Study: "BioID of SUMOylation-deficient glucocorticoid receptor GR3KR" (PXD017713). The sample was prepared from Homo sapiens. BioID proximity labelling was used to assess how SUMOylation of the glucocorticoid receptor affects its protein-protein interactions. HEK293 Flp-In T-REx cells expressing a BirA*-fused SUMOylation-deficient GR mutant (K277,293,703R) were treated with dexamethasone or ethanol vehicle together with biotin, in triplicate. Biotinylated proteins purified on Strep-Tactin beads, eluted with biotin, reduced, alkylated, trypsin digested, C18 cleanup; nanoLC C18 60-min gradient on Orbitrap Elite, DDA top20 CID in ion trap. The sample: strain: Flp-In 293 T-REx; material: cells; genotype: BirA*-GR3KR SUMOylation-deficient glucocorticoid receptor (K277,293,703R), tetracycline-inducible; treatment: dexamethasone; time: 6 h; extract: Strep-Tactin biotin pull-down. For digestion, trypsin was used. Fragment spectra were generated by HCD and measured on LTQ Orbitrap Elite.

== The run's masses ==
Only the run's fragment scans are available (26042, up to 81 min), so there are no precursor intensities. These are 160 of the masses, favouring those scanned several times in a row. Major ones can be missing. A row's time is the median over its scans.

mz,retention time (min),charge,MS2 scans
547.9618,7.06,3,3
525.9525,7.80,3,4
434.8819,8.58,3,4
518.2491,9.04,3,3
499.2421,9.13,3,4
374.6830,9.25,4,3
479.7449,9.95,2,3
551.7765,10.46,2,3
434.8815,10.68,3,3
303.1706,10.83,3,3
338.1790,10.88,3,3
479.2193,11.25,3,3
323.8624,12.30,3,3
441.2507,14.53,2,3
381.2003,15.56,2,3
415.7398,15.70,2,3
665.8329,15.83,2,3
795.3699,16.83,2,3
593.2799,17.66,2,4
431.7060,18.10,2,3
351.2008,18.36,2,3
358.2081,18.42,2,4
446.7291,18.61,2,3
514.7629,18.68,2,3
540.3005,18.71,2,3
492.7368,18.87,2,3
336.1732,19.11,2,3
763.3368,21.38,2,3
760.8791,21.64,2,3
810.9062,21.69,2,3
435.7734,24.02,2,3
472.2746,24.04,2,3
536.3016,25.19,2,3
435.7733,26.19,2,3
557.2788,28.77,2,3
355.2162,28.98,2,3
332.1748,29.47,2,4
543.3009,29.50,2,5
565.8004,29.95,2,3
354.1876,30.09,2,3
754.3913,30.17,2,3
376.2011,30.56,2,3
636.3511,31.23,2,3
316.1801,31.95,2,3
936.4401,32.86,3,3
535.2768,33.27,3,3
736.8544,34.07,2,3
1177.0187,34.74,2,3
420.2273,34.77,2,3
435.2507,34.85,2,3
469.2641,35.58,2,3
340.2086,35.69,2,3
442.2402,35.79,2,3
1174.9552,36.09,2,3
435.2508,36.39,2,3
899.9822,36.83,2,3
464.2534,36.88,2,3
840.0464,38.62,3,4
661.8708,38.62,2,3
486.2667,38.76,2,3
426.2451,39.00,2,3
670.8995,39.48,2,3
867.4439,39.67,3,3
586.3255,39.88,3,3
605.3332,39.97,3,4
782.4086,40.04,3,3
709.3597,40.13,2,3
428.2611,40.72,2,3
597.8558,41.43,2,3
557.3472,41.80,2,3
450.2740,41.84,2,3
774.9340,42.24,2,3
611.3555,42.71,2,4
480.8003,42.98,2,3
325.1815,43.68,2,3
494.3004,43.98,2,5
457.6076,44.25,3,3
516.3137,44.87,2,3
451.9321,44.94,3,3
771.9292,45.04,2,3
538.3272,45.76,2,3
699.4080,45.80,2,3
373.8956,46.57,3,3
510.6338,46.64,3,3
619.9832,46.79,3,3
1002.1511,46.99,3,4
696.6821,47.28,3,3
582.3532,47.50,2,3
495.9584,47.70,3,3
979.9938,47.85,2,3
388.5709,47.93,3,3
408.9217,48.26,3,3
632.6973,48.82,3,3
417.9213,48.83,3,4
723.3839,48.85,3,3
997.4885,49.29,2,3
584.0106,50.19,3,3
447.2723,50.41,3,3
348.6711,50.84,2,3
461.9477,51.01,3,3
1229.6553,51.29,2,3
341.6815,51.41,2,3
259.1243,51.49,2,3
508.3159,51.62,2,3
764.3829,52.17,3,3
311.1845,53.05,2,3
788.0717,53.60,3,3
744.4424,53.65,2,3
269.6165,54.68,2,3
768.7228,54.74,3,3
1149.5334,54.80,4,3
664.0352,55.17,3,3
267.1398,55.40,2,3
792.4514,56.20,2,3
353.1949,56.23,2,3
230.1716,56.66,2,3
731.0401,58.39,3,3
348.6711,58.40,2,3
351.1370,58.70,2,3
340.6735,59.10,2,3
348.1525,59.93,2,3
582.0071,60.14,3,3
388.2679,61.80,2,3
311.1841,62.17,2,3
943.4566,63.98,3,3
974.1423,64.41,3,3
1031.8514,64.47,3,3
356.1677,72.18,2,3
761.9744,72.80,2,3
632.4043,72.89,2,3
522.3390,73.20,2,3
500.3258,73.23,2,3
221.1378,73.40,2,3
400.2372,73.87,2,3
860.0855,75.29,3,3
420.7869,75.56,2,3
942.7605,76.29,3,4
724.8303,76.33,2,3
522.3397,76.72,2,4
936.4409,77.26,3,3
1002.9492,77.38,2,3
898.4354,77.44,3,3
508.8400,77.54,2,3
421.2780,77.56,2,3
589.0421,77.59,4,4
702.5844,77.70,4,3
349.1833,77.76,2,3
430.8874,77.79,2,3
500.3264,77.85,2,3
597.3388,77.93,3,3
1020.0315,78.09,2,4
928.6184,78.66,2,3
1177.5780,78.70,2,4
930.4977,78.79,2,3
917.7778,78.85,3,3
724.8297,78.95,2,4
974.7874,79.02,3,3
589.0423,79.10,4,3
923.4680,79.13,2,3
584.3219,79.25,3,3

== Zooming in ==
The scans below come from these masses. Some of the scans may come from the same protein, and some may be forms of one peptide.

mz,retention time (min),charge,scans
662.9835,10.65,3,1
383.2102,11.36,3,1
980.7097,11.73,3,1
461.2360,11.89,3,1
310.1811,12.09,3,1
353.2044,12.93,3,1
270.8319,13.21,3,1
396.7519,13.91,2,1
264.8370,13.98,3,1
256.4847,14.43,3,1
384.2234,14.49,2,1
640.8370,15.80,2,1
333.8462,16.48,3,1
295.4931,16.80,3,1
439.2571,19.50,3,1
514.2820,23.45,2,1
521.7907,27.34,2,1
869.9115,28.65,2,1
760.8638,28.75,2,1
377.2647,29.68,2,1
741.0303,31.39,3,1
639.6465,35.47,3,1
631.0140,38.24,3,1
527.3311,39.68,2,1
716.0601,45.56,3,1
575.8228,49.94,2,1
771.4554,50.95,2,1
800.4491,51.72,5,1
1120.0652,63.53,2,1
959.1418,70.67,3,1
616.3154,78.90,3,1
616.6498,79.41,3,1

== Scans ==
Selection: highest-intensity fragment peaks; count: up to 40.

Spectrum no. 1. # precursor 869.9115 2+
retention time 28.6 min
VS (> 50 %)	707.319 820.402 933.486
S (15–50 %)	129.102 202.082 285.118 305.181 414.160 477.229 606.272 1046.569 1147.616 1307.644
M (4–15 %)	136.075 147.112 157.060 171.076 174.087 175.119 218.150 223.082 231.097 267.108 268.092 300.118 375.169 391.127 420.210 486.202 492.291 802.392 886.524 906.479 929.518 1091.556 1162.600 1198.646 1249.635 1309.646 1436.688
Labelled peaks: 820.402 = y8, 707.319 = y7, 933.486 = y9, 477.229 = y5, 285.118 = b3-18, 606.272 = y6, 1046.569 = y10, 1147.616 = y11, 202.082 = b2, 1307.644 = y12, 305.181 = y3, 129.102 = y1-18, 414.160 = b4-18, 1436.688 = y13, 147.112 = y1, 174.087 = a2, 218.150 = y2, 375.169 = internal C(+57.02)TL, 231.097 = internal TE, 802.392 = y8-18, 420.210 = y4, 391.127 = internal TEC(+57.02)
Best hit: NSTEC(+57.02)TLILTEGDSAK
Assignment confidence: 0.99
Source protein: DNA topoisomerase 2-alpha (TOP2A, P11388)

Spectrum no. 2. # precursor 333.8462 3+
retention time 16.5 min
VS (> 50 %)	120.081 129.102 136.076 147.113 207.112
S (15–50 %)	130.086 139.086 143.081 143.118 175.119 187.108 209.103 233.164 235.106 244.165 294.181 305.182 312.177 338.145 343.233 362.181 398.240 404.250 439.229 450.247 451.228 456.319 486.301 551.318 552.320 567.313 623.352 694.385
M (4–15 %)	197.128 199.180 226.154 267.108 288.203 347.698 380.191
Labelled peaks: 136.076 = immonium Y, 129.102 = y1-18, 147.113 = y1, 244.165 = y2, 130.086 = y1-17, 338.145 = internal AHE, 486.301 = y4, 451.228 = internal AHEL, 312.177 = y5^2, 143.081 = b2, 623.352 = y5, 362.181 = internal HEL-18, 694.385 = y6, 380.191 = internal HEL, 347.698 = y6^2, 226.154 = y2-18
Best hit: AAYAHELPK
Assignment confidence: 0.99
Source protein: Large ribosomal subunit protein uL18 (RPL5, P46777)

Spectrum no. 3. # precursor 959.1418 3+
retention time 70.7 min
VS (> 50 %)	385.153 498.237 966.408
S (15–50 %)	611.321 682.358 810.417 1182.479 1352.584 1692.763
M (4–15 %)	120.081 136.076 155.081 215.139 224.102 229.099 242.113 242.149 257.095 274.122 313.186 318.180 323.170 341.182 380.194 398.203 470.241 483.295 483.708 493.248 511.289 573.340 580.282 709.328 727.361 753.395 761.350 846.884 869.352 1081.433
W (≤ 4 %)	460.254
Labelled peaks: 966.408 = y8, 385.153 = b3, 498.237 = b4, 611.321 = b5, 682.358 = b6, 1352.584 = y12, 1182.479 = y10, 1692.763 = y16, 810.417 = b8, 257.095 = b2, 846.884 = y16^2, 120.081 = immonium F, 470.241 = a4, 1081.433 = y9, 753.395 = b7, 483.708 = y8^2, 580.282 = y5, 229.099 = a2, 318.180 = internal GLF, 313.186 = internal LAAG, 242.113 = internal PGS, 869.352 = y7, 709.328 = y6, 341.182 = internal PGSV, 511.289 = internal PGSVGI, 215.139 = internal IT, 224.102 = internal PGS-18, 398.203 = internal PGSVG, 493.248 = y4, 242.149 = internal LQ, 155.081 = internal PG
Best hit: C(+39.99)LQILAAGLFLPGSVGITDPC(+57.02)ESGNFR
Assignment confidence: 0.75
Source protein: Interleukin enhancer-binding factor 2 (ILF2, Q12905), if the peptide is right

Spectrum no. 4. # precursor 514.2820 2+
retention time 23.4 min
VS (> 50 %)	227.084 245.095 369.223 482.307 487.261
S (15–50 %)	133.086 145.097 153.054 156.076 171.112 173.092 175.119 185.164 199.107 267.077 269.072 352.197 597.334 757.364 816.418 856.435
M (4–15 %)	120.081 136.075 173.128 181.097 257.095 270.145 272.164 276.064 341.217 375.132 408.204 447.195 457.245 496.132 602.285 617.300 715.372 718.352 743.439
Labelled peaks: 156.076 = y1, 185.164 = a2, 718.352 = y6, 617.300 = y5, 408.204 = y7^2, 447.195 = y3, 136.075 = immonium Y
Best hit: LVPTAVYQH
Assignment confidence: 0.85
Source protein: PH-interacting protein (PHIP, Q8WWQ0)

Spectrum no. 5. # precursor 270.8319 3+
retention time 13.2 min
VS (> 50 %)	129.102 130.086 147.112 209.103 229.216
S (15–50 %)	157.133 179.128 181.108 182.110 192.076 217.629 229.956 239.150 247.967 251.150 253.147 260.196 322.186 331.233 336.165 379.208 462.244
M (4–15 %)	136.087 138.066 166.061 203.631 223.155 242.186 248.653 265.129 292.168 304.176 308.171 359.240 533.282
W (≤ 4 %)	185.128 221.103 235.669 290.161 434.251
Labelled peaks: 209.103 = b2, 147.112 = y1, 129.102 = y1-18, 130.086 = y1-17, 260.196 = y2, 322.186 = b3, 331.233 = y3, 379.208 = b4, 462.244 = b5-18, 251.150 = internal HL, 157.133 = internal AL-28, 181.108 = a2, 223.155 = internal HL-28, 242.186 = y2-18, 304.176 = b3-18, 533.282 = b6-18, 308.171 = internal HLG, 185.128 = internal AL
Best hit: AHLGTALK
Assignment confidence: 0.99
Source protein: Small ribosomal subunit protein uS12 (RPS23, P62266)

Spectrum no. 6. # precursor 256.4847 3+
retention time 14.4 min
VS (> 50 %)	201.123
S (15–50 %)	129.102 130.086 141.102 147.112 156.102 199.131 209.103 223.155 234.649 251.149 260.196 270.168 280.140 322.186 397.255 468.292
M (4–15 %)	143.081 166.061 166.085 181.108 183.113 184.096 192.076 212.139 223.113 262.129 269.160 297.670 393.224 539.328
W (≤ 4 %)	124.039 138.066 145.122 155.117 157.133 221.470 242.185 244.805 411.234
Labelled peaks: 201.123 = a2, 209.103 = internal AH, 270.168 = y5^2, 199.131 = y3^2, 397.255 = y3, 280.140 = internal AAH, 223.155 = internal HI-28, 251.149 = internal HI, 468.292 = y4, 234.649 = y4^2, 260.196 = y2, 322.186 = internal AHI, 129.102 = y1-18, 147.112 = y1, 130.086 = y1-17, 143.081 = internal AA, 539.328 = y5, 181.108 = internal AH-28, 393.224 = internal IAAH, 242.185 = y2-18
Best hit: DIAAHIK
Assignment confidence: 0.98
Source protein: Dynein light chain 1, cytoplasmic (DYNLL1, P63167)

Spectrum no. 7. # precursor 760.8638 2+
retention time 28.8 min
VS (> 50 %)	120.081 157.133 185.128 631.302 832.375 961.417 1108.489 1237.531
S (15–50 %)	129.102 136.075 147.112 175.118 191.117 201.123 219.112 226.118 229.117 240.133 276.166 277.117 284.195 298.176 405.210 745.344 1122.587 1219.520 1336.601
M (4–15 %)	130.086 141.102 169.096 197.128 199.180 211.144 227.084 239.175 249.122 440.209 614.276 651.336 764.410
Labelled peaks: 1108.489 = y9, 185.128 = b2, 631.302 = y5, 832.375 = y7, 1237.531 = y10, 961.417 = y8, 120.081 = immonium F, 157.133 = a2, 229.117 = internal VE, 276.166 = y2, 201.123 = internal VE-28, 175.118 = y1, 284.195 = b3, 745.344 = y6, 1336.601 = y11, 1219.520 = y10-18, 277.117 = internal EF, 405.210 = y3, 249.122 = internal EF-28, 614.276 = y5-17
Best hit: ALVEFESNPEETR
Assignment confidence: 0.99
Source protein: Coiled-coil domain-containing protein 86 (CCDC86, Q9H6F5)

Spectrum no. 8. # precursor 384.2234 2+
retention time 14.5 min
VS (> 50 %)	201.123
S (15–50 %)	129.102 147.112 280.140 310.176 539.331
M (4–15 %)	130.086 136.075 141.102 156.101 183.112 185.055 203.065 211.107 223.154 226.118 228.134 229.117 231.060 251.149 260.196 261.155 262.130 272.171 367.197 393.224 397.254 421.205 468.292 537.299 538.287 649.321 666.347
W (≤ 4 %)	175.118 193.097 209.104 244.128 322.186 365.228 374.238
Same neutral mass as scan 6, in a different charge state and at about the same time. Shared peaks include scan 6's y1, y2, y3, y4 and y5.
Labelled peaks: 201.123 = a2, 280.140 = internal AAH, 539.331 = y5, 129.102 = y1-18, 147.112 = y1, 393.224 = internal IAAH, 229.117 = b2, 130.086 = y1-17, 397.254 = y3, 468.292 = y4, 251.149 = internal HI, 260.196 = y2, 223.154 = internal HI-28, 211.107 = b2-18, 322.186 = internal AHI, 209.104 = internal AH
Best hit: DIAAHIK
Assignment confidence: 0.98
Source protein: Dynein light chain 1, cytoplasmic (DYNLL1, P63167)

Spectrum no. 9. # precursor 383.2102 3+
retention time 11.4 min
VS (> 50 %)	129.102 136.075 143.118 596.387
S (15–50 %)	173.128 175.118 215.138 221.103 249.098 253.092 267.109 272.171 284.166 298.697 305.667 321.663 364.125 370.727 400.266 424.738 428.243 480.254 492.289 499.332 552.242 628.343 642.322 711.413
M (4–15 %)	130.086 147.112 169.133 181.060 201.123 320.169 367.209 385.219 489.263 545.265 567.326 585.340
Labelled peaks: 596.387 = y5, 143.118 = a2, 175.118 = y1, 272.171 = y2, 400.266 = y3, 249.098 = internal EH-18, 298.697 = y5^2, 267.109 = internal EH, 253.092 = internal HD, 480.254 = y8-18^2, 711.413 = y6, 499.332 = y4, 552.242 = b5, 424.738 = y7^2, 489.263 = y8^2
Best hit: GIEHDPVKPR
Assignment confidence: 0.99
Source protein: DNA polymerase eta (POLH, Q9Y253)

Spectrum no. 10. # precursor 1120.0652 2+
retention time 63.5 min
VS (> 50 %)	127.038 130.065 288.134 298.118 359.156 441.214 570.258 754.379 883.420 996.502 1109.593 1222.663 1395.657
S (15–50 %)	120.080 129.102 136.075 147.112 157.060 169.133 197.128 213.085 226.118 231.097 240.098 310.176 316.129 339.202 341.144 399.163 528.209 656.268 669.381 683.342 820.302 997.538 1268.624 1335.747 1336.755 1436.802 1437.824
Labelled peaks: 996.502 = y8, 1109.593 = y9, 1222.663 = y10, 570.258 = y4, 883.420 = y7, 298.118 = b2-18, 288.134 = a2, 441.214 = y3, 754.379 = y6, 359.156 = internal TEQ, 231.097 = internal TE, 1336.755 = y11 M+1, 1436.802 = y12, 399.163 = b3-18, 528.209 = b4-18, 683.342 = y5, 129.102 = y1-18, 1335.747 = y11, 136.075 = immonium Y, 341.144 = internal TEQ-18, 316.129 = b2, 310.176 = y2, 147.112 = y1, 213.085 = internal TE-18, 656.268 = b5-18
Best hit: EWTEQETLLLLEALEMYK
Assignment confidence: 0.99
Source protein: SWI/SNF complex subunit SMARCC2 (SMARCC2, Q8TAQ2) (or a close relative)

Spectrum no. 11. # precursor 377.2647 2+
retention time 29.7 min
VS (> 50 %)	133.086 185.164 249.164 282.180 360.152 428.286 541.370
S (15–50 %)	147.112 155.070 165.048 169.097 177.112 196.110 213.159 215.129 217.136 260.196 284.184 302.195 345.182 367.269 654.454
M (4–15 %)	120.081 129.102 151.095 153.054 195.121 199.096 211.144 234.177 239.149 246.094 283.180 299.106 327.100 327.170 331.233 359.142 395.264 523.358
Labelled peaks: 428.286 = y4, 185.164 = a2, 282.180 = internal LPA, 541.370 = y5, 213.159 = b2, 260.196 = y2, 654.454 = y6, 147.112 = y1, 395.264 = internal LLPA, 129.102 = y1-18, 331.233 = y3
Best hit: VLLPAIK
Assignment confidence: 0.99
Source protein: HEAT repeat-containing protein 1 (HEATR1, Q9H583) (or a close relative)

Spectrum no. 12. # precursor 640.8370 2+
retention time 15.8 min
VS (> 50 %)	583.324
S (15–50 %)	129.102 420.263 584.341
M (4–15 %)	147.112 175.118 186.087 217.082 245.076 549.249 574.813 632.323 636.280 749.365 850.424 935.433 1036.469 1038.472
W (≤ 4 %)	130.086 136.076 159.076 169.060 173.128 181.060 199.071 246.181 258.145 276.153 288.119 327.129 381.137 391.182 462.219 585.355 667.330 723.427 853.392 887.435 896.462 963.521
Labelled peaks: 129.102 = y1-18, 1038.472 = y9, 147.112 = y1, 130.086 = y1-17, 246.181 = y2, 853.392 = y7, 136.076 = immonium Y, 667.330 = y5
Best hit: LKGQADYEEVK with an M+1 precursor
Assignment confidence: 0.80
Source protein: Homeobox protein cut-like 1 (CUX1, P39880), if the peptide is right

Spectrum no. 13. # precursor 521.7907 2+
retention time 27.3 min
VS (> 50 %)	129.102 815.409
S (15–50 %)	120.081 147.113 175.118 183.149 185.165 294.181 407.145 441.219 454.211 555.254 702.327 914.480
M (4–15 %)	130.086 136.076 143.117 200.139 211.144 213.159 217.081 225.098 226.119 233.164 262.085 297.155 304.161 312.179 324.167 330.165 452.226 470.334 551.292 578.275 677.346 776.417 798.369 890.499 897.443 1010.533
Labelled peaks: 129.102 = y1-18, 815.409 = y6, 555.254 = y4, 702.327 = y5, 454.211 = y3, 120.081 = immonium F, 914.480 = y7, 294.181 = y2, 147.113 = y1, 130.086 = y1-17, 211.144 = b2-17
Best hit: KVLFTC(+57.02)FK
Assignment confidence: 0.99
Source protein: DNA topoisomerase 2-alpha (TOP2A, P11388) (or a close relative)

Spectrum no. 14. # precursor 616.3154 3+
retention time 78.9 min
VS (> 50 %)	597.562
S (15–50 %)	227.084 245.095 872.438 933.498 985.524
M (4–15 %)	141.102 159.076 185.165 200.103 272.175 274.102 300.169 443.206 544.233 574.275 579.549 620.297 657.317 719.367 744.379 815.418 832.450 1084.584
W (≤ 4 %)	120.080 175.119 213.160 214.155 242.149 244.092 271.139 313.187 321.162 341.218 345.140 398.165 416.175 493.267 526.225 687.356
Labelled peaks: 985.524 = b9, 815.418 = b7, 175.119 = y1, 242.149 = b2, 214.155 = a2, 341.218 = b3
Best hit: QLVC(+57.02)NVTLGGENRETR with an M+1 precursor
Assignment confidence: 0.40
Could also be: DQAIATREELHAQHAR with an M+1 precursor [0.25]
More than one sequence is compatible with the scan.
Source protein: Intercellular adhesion molecule 5 (ICAM5, Q9UMF0), if the peptide is right

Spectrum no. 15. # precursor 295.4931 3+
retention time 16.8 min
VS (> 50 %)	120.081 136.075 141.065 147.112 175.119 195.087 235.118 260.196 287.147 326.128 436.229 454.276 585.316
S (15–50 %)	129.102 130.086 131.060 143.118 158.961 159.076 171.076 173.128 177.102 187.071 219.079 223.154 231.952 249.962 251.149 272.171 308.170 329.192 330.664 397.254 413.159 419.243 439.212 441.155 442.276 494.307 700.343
Labelled peaks: 454.276 = y4, 326.128 = internal MGH, 585.316 = y5, 260.196 = y2, 147.112 = y1, 700.343 = y6, 129.102 = y1-18, 130.086 = y1-17, 441.155 = internal DMGH, 308.170 = internal GHL, 397.254 = y3, 439.212 = internal MGHL
Best hit: IADMGHLK
Assignment confidence: 0.99
Source protein: Proliferating cell nuclear antigen (PCNA, P12004)

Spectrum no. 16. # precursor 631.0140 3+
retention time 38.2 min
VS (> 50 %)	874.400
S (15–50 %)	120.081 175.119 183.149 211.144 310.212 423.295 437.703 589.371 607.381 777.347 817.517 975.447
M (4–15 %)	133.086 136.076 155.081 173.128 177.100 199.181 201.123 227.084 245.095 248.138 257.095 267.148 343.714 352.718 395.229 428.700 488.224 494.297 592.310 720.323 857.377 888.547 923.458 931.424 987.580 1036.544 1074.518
Labelled peaks: 874.400 = y8, 437.703 = y8^2, 777.347 = y7, 310.212 = b3, 211.144 = b2, 607.381 = b6, 183.149 = a2, 817.517 = b8, 589.371 = b6-18, 975.447 = y9, 423.295 = b4, 175.119 = y1, 395.229 = internal LPSP, 201.123 = internal VT, 720.323 = y6, 494.297 = internal PSPLV, 857.377 = y8-17, 173.128 = internal VT-28, 1074.518 = y10, 488.224 = y9^2, 155.081 = internal PG, 428.700 = y8-18^2
Best hit: PLVLPSPLVTPGSNSQER
Assignment confidence: 0.99
Source protein: Serine/threonine-protein phosphatase 1 regulatory subunit 10 (PPP1R10, Q96QC0)

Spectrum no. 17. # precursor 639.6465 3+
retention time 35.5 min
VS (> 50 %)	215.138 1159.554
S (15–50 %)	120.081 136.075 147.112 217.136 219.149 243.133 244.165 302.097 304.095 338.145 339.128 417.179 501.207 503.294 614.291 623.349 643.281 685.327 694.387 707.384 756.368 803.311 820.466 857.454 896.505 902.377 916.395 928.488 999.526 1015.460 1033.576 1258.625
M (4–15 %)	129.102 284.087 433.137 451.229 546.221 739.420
Relative to scan 2, this peptide measures about 917.40 Da heavier. The peaks in common include that scan's y1, y2, y5 and y6.
Labelled peaks: 215.138 = a2, 1159.554 = y10, 304.095 = internal GDM, 244.165 = y2, 243.133 = b2, 999.526 = y9, 1258.625 = y11, 302.097 = internal EGD, 928.488 = y8, 623.349 = y5, 857.454 = y7, 694.387 = y6, 417.179 = internal GDMI, 136.075 = immonium Y, 338.145 = internal AHE, 501.207 = internal YAHE, 147.112 = y1, 284.087 = internal EGD-18, 546.221 = b5, 451.229 = internal AHEL, 433.137 = internal EGDM, 129.102 = y1-18
Best hit: IEGDMIVC(+57.02)AAYAHELPK
Assignment confidence: 0.99
Source protein: Large ribosomal subunit protein uL18 (RPL5, P46777)

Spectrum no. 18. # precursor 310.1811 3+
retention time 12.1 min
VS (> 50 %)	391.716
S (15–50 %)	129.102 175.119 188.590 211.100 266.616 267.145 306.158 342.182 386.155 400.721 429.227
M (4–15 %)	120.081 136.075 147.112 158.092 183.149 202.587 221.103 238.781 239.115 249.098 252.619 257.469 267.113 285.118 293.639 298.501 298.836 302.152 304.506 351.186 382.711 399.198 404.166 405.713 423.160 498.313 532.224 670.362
Labelled peaks: 175.119 = y1, 400.721 = y7^2, 304.506 = precursor-17^3, 351.186 = y6^2, 158.092 = y1-17
Best hit: KVGNNLQR
Assignment confidence: 0.25
Could also be: KYMLVFK [0.20]
More than one sequence is compatible with the scan.

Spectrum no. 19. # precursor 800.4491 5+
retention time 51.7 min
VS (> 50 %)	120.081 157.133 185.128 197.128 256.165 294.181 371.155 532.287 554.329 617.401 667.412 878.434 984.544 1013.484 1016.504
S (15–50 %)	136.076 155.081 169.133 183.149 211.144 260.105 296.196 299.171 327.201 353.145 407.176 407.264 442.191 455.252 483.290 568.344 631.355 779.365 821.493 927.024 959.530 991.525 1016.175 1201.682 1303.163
Labelled peaks: none made
Best hit: none found

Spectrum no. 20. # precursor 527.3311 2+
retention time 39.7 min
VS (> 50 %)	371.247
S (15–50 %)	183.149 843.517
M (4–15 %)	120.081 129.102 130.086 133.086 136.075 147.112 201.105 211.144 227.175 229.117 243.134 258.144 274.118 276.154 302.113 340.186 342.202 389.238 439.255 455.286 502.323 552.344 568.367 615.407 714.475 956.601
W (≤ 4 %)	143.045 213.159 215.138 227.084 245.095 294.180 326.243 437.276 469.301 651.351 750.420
Labelled peaks: 183.149 = a2, 843.517 = y7, 342.202 = internal LEV, 211.144 = b2, 340.186 = b3, 455.286 = internal LEVL, 389.238 = y3, 147.112 = y1, 956.601 = y8, 129.102 = y1-18, 502.323 = y4, 258.144 = y2-18, 615.407 = y5, 439.255 = b4, 227.175 = internal LL, 276.154 = y2, 243.134 = internal LE, 714.475 = y6, 130.086 = y1-17, 229.117 = internal EV, 552.344 = b5, 326.243 = internal VLL, 213.159 = internal VL, 469.301 = internal LLLE, 215.138 = internal LE-28
Best hit: PLEVLLLEK
Assignment confidence: 0.99
Source protein: Homeobox protein cut-like 1 (CUX1, P39880)

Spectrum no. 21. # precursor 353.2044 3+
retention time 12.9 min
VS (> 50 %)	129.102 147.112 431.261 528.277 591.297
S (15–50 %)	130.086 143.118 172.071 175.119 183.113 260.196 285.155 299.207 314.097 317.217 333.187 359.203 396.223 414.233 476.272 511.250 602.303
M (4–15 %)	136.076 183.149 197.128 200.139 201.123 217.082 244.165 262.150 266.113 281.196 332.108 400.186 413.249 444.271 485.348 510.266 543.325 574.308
Labelled peaks: 528.277 = b5, 129.102 = y1-18, 431.261 = y4, 147.112 = y1, 414.233 = y4-17, 260.196 = y2, 130.086 = y1-17, 183.113 = b2-17, 396.223 = b4-17, 172.071 = internal NG, 317.217 = y3, 511.250 = b5-17, 285.155 = internal AVN, 299.207 = b3, 413.249 = b4, 200.139 = b2, 281.196 = b3-18, 510.266 = b5-18
Best hit: KAVNDVNGLK
Assignment confidence: 0.99
Source protein: Probable rRNA-processing protein EBP2 (EBNA1BP2, Q99848)

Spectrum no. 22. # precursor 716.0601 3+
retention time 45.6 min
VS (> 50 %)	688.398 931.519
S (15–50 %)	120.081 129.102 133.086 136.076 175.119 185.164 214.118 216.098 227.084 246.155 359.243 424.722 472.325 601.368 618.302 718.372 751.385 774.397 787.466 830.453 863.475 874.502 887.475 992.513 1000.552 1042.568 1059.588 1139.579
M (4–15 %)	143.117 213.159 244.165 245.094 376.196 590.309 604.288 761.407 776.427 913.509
Labelled peaks: 688.398 = y6, 931.519 = y9, 887.475 = b8, 120.081 = immonium F, 787.466 = y7, 874.502 = y8, 175.119 = y1, 472.325 = y4, 601.368 = y5, 618.302 = b5, 185.164 = internal VL-28, 1000.552 = b9, 216.098 = internal SQ, 136.076 = immonium Y, 830.453 = b7, 246.155 = y2, 1059.588 = y10, 359.243 = y3, 213.159 = internal VL, 913.509 = y9-18, 590.309 = a5
Best hit: IFGHYVLGLSQGSVSEILAR
Assignment confidence: 0.99
Source protein: Homeobox protein cut-like 1 (CUX1, P39880)

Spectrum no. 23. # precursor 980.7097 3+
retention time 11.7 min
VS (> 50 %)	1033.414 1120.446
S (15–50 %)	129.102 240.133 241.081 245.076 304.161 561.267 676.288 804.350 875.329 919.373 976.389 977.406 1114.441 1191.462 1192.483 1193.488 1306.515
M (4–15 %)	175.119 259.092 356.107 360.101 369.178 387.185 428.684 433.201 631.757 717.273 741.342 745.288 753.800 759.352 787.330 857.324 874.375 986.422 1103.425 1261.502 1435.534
Labelled peaks: 1033.414 = y9, 1120.446 = y10, 804.350 = y6, 976.389 = y8, 676.288 = y5, 561.267 = y4, 875.329 = b14^2, 1306.515 = y12, 245.076 = internal ED, 240.133 = b2-18, 304.161 = y2, 241.081 = internal EE-18, 1114.441 = b9-18, 919.373 = y7, 360.101 = internal EDD, 741.342 = b6-18, 175.119 = y1, 433.201 = y3, 1435.534 = y13, 874.375 = b7, 1103.425 = y10-17, 369.178 = b3-18, 1261.502 = b10, 387.185 = b3, 759.352 = b6, 787.330 = y6-17, 259.092 = internal EE, 428.684 = b7-18^2
Best hit: EKEKEDDEEEEDEDASGGDQDQEER
Assignment confidence: 0.99
Source protein: Double-strand-break repair protein rad21 homolog (RAD21, O60216)

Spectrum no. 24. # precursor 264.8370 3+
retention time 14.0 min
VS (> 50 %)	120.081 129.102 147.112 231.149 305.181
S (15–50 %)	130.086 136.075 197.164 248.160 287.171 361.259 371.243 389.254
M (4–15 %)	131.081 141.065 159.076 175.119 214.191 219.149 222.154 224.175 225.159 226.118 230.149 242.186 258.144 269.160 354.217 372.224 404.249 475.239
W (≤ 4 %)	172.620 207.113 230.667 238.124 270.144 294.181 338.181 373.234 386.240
Labelled peaks: 129.102 = y1-18, 305.181 = y3, 120.081 = immonium F, 147.112 = y1, 130.086 = y1-17, 389.254 = b3, 371.243 = b3-18, 361.259 = a3, 287.171 = y3-18, 248.160 = y2, 225.159 = b2-17, 224.175 = b2-18, 372.224 = b3-17, 242.186 = b2, 159.076 = internal GT, 131.081 = internal GT-28, 258.144 = internal VGT, 230.149 = y2-18, 404.249 = y4, 214.191 = a2, 141.065 = internal GT-18, 386.240 = y4-18
Best hit: KIFVGTK
Assignment confidence: 0.99
Source protein: Small ribosomal subunit protein eS4, X isoform (RPS4X, P62701)

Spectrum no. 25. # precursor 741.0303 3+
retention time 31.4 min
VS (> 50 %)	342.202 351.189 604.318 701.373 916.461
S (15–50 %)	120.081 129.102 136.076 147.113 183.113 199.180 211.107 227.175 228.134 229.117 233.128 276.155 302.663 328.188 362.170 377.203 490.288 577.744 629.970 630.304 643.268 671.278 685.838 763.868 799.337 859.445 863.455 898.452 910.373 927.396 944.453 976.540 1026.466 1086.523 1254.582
Labelled peaks: 701.373 = y6, 351.189 = y6^2, 604.318 = y5, 916.461 = y9, 228.134 = internal GIG, 120.081 = immonium F, 859.445 = y8, 302.663 = y5^2, 898.452 = y9-18
Best hit: (+42.01)-FGQAATM(+15.99)EGIGAIGGTPPAFNR
Assignment confidence: 0.30
Source protein: Non-POU domain-containing octamer-binding protein (NONO, Q15233), if the peptide is right

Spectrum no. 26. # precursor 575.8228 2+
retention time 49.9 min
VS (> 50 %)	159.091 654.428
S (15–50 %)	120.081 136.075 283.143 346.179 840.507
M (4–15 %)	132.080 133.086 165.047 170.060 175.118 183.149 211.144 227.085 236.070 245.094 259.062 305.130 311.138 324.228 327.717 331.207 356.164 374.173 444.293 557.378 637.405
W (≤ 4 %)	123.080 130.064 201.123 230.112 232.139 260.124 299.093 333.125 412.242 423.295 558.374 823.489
Labelled peaks: 654.428 = y6, 159.091 = immonium W, 283.143 = a2, 136.075 = immonium Y, 840.507 = y7, 120.081 = immonium F, 444.293 = y4, 324.228 = internal PLL, 557.378 = y5, 211.144 = internal PL, 311.138 = b2, 175.118 = y1, 327.717 = y6^2, 331.207 = y3, 183.149 = internal PL-28, 637.405 = y6-17, 232.139 = y2, 423.295 = internal PLLV, 412.242 = y7-17^2
Best hit: YFWPLLVGR
Assignment confidence: 0.99
Source protein: Leucine-rich PPR motif-containing protein, mitochondrial (LRPPRC, P42704)

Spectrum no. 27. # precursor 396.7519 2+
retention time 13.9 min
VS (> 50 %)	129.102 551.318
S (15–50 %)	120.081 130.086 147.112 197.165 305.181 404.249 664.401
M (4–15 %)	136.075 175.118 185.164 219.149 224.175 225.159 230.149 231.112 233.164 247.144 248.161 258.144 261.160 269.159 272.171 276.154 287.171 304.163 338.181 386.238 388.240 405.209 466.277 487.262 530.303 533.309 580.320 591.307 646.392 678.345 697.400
Same neutral mass as scan 24, in a different charge state and at about the same time. Recurring here: that scan's y1, y2, y3 and y4.
Labelled peaks: 129.102 = y1-18, 551.318 = y5, 664.401 = y6, 305.181 = y3, 147.112 = y1, 130.086 = y1-17, 404.249 = y4, 120.081 = immonium F, 248.161 = y2, 388.240 = precursor-17^2, 219.149 = internal FV-28, 247.144 = internal FV, 261.160 = internal IF, 533.309 = y5-18, 233.164 = internal IF-28, 287.171 = y3-18, 304.163 = internal FVG, 225.159 = b2-17, 258.144 = internal VGT, 230.149 = y2-18, 646.392 = b6, 405.209 = internal FVGT, 224.175 = b2-18, 386.238 = y4-18
Best hit: KIFVGTK
Assignment confidence: 0.99
Source protein: Small ribosomal subunit protein eS4, X isoform (RPS4X, P62701)

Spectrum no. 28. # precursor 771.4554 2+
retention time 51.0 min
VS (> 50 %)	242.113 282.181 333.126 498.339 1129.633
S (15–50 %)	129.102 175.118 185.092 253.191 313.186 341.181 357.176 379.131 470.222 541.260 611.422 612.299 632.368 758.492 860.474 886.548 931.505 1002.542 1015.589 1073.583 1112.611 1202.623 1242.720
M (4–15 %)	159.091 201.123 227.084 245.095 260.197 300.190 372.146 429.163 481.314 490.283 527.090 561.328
Labelled peaks: 1129.633 = y9, 498.339 = y4, 282.181 = b3-18, 886.548 = y7, 1015.589 = y8, 758.492 = y6, 611.422 = y5, 175.118 = y1, 1242.720 = y10, 357.176 = internal LNE, 1112.611 = y9-17, 481.314 = y4-17, 300.190 = b3, 201.123 = internal SL
Best hit: VSLLNEQFLPLIR
Assignment confidence: 0.99
Source protein: HEAT repeat-containing protein 1 (HEATR1, Q9H583)

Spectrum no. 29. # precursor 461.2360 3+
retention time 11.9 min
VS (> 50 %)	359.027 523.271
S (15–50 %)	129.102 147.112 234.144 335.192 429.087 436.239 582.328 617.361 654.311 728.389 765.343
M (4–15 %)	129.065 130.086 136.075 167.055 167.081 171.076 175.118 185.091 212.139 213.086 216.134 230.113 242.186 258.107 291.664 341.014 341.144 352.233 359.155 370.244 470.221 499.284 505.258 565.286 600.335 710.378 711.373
Labelled peaks: 523.271 = y5, 129.102 = y1-18, 654.311 = y6, 335.192 = y3, 234.144 = y2, 436.239 = y4, 147.112 = y1, 582.328 = b5-18, 765.343 = y7-17, 728.389 = b6, 499.284 = b4, 370.244 = b3, 341.144 = internal QET-18, 600.335 = b5, 130.086 = y1-17, 242.186 = b2, 505.258 = y5-18, 710.378 = b6-18, 216.134 = y2-18, 258.107 = internal QE, 352.233 = b3-18, 230.113 = internal TQ, 291.664 = b5-18^2, 359.155 = internal QET
Best hit: KLQETQMSTTSK
Assignment confidence: 0.99
Source protein: Homeobox protein cut-like 1 (CUX1, P39880)

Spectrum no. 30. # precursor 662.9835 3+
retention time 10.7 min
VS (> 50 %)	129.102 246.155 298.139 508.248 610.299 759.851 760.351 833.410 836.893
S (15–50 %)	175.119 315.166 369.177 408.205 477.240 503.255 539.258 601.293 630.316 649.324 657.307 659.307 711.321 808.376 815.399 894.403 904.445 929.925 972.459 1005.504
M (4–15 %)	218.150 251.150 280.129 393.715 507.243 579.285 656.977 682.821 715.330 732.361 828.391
Labelled peaks: 836.893 = y17^2, 508.248 = y10^2, 760.351 = y15^2 M+1, 298.139 = b3-17, 759.851 = y15^2, 246.155 = y2, 808.376 = y16^2, 175.119 = y1, 894.403 = y18^2, 630.316 = y6, 657.307 = precursor-17^3, 929.925 = y19^2, 315.166 = b3, 711.321 = y14^2, 972.459 = b10, 656.977 = precursor-18^3, 682.821 = y13^2, 393.715 = y7^2, 828.391 = y17-17^2
Best hit: KADGPPGPHDGGDRPSAEAR
Assignment confidence: 0.99
Source protein: TBC1 domain family member 10B (TBC1D10B, Q4KMP7)

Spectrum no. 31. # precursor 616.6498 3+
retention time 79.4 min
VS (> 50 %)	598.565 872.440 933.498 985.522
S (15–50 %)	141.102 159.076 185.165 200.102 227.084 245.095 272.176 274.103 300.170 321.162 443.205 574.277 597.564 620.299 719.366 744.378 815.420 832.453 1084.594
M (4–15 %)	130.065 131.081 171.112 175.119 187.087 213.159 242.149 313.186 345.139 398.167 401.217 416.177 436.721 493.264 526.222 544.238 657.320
Labelled peaks: 985.522 = b9, 815.420 = b7, 175.119 = y1, 242.149 = b2
Best hit: QLVC(+57.02)NVTLGGENRETR with an M+2 precursor
Assignment confidence: 0.35
Could also be: DQAIATREELHAQHAR with an M+2 precursor [0.05]
More than one sequence is compatible with the scan.
Source protein: Intercellular adhesion molecule 5 (ICAM5, Q9UMF0), if the peptide is right

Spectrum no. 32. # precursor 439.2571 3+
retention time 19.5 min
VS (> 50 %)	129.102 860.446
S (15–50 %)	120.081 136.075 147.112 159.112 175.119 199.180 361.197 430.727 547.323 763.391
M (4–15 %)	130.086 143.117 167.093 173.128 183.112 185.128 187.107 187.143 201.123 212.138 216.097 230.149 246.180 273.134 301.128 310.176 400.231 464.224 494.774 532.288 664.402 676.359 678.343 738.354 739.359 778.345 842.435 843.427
Labelled peaks: 860.446 = y8, 199.180 = a2, 175.119 = y1, 763.391 = y7, 547.323 = y5, 430.727 = y8^2, 676.359 = y6, 842.435 = y8-18, 494.774 = y9^2, 843.427 = y8-17
Best hit: LITKPSEGTTLR
Assignment confidence: 0.99
Source protein: Double-strand break repair protein MRE11 (MRE11, P49959)

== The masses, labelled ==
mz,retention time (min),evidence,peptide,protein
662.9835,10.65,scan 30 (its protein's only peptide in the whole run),KADGPPGPHDGGDRPSAEAR,TBC1D10B (rests on one peptide)
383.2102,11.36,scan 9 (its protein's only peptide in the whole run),GIEHDPVKPR,POLH (rests on one peptide)
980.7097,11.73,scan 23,EKEKEDDEEEEDEDASGGDQDQEER,RAD21
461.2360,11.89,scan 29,KLQETQMSTTSK,CUX1
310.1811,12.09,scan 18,KVGNNLQR (only a guess),-
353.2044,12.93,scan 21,KAVNDVNGLK,EBNA1BP2
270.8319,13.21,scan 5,AHLGTALK,RPS23
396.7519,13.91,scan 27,KIFVGTK,RPS4X
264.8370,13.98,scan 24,KIFVGTK,RPS4X
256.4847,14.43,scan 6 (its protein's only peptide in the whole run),DIAAHIK,DYNLL1 (rests on one peptide)
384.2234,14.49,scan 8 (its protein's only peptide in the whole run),DIAAHIK,DYNLL1 (rests on one peptide)
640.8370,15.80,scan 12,LKGQADYEEVK with an M+1 precursor (uncertain),"CUX1, if the peptide is right"
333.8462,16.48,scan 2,AAYAHELPK,RPL5
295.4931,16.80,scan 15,IADMGHLK,PCNA
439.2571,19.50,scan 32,LITKPSEGTTLR,MRE11
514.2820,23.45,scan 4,LVPTAVYQH,PHIP
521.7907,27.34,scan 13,KVLFTC(+57.02)FK,TOP2A (or a close relative)
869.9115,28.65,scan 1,NSTEC(+57.02)TLILTEGDSAK,TOP2A
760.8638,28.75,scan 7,ALVEFESNPEETR,CCDC86
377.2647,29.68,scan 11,VLLPAIK,HEATR1 (or a close relative)
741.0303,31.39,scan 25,(+42.01)-FGQAATM(+15.99)EGIGAIGGTPPAFNR (only a guess),"NONO, if the peptide is right"
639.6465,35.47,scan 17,IEGDMIVC(+57.02)AAYAHELPK,RPL5
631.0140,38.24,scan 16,PLVLPSPLVTPGSNSQER,PPP1R10
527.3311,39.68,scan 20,PLEVLLLEK,CUX1
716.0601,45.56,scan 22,IFGHYVLGLSQGSVSEILAR,CUX1
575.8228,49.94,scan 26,YFWPLLVGR,LRPPRC
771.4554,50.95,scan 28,VSLLNEQFLPLIR,HEATR1
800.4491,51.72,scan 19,unknown,-
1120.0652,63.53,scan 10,EWTEQETLLLLEALEMYK,SMARCC2 (or a close relative)
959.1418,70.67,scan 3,C(+39.99)LQILAAGLFLPGSVGITDPC(+57.02)ESGNFR (uncertain),"ILF2, if the peptide is right"
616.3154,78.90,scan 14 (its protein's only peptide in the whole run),QLVC(+57.02)NVTLGGENRETR with an M+1 precursor (only a guess),"ICAM5, if the peptide is right (rests on one peptide)"
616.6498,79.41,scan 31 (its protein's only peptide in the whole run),QLVC(+57.02)NVTLGGENRETR with an M+2 precursor (only a guess),"ICAM5, if the peptide is right (rests on one peptide)"

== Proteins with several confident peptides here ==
- Scans 1 and 13: 2 peptides of DNA topoisomerase 2-alpha (TOP2A, P11388). These scans cover residues 451-466 and 728-735 of its 1531 residues. 1 of the peptides could also come from a close relative.
- Scans 2 and 17: 2 peptides of Large ribosomal subunit protein uL18 (RPL5, P46777). These scans cover residues 69-85 of its 297 residues.
- Scans 11 and 28: 2 peptides of HEAT repeat-containing protein 1 (HEATR1, Q9H583). These scans cover residues 418-430 and 1821-1827 of its 2144 residues. 1 of the peptides could also come from a close relative.
- Scans 20, 22 and 29: 3 peptides of Homeobox protein cut-like 1 (CUX1, P39880). These scans cover residues 178-189, 380-388 and 573-592 of its 1505 residues. Scan 12 may belong here too.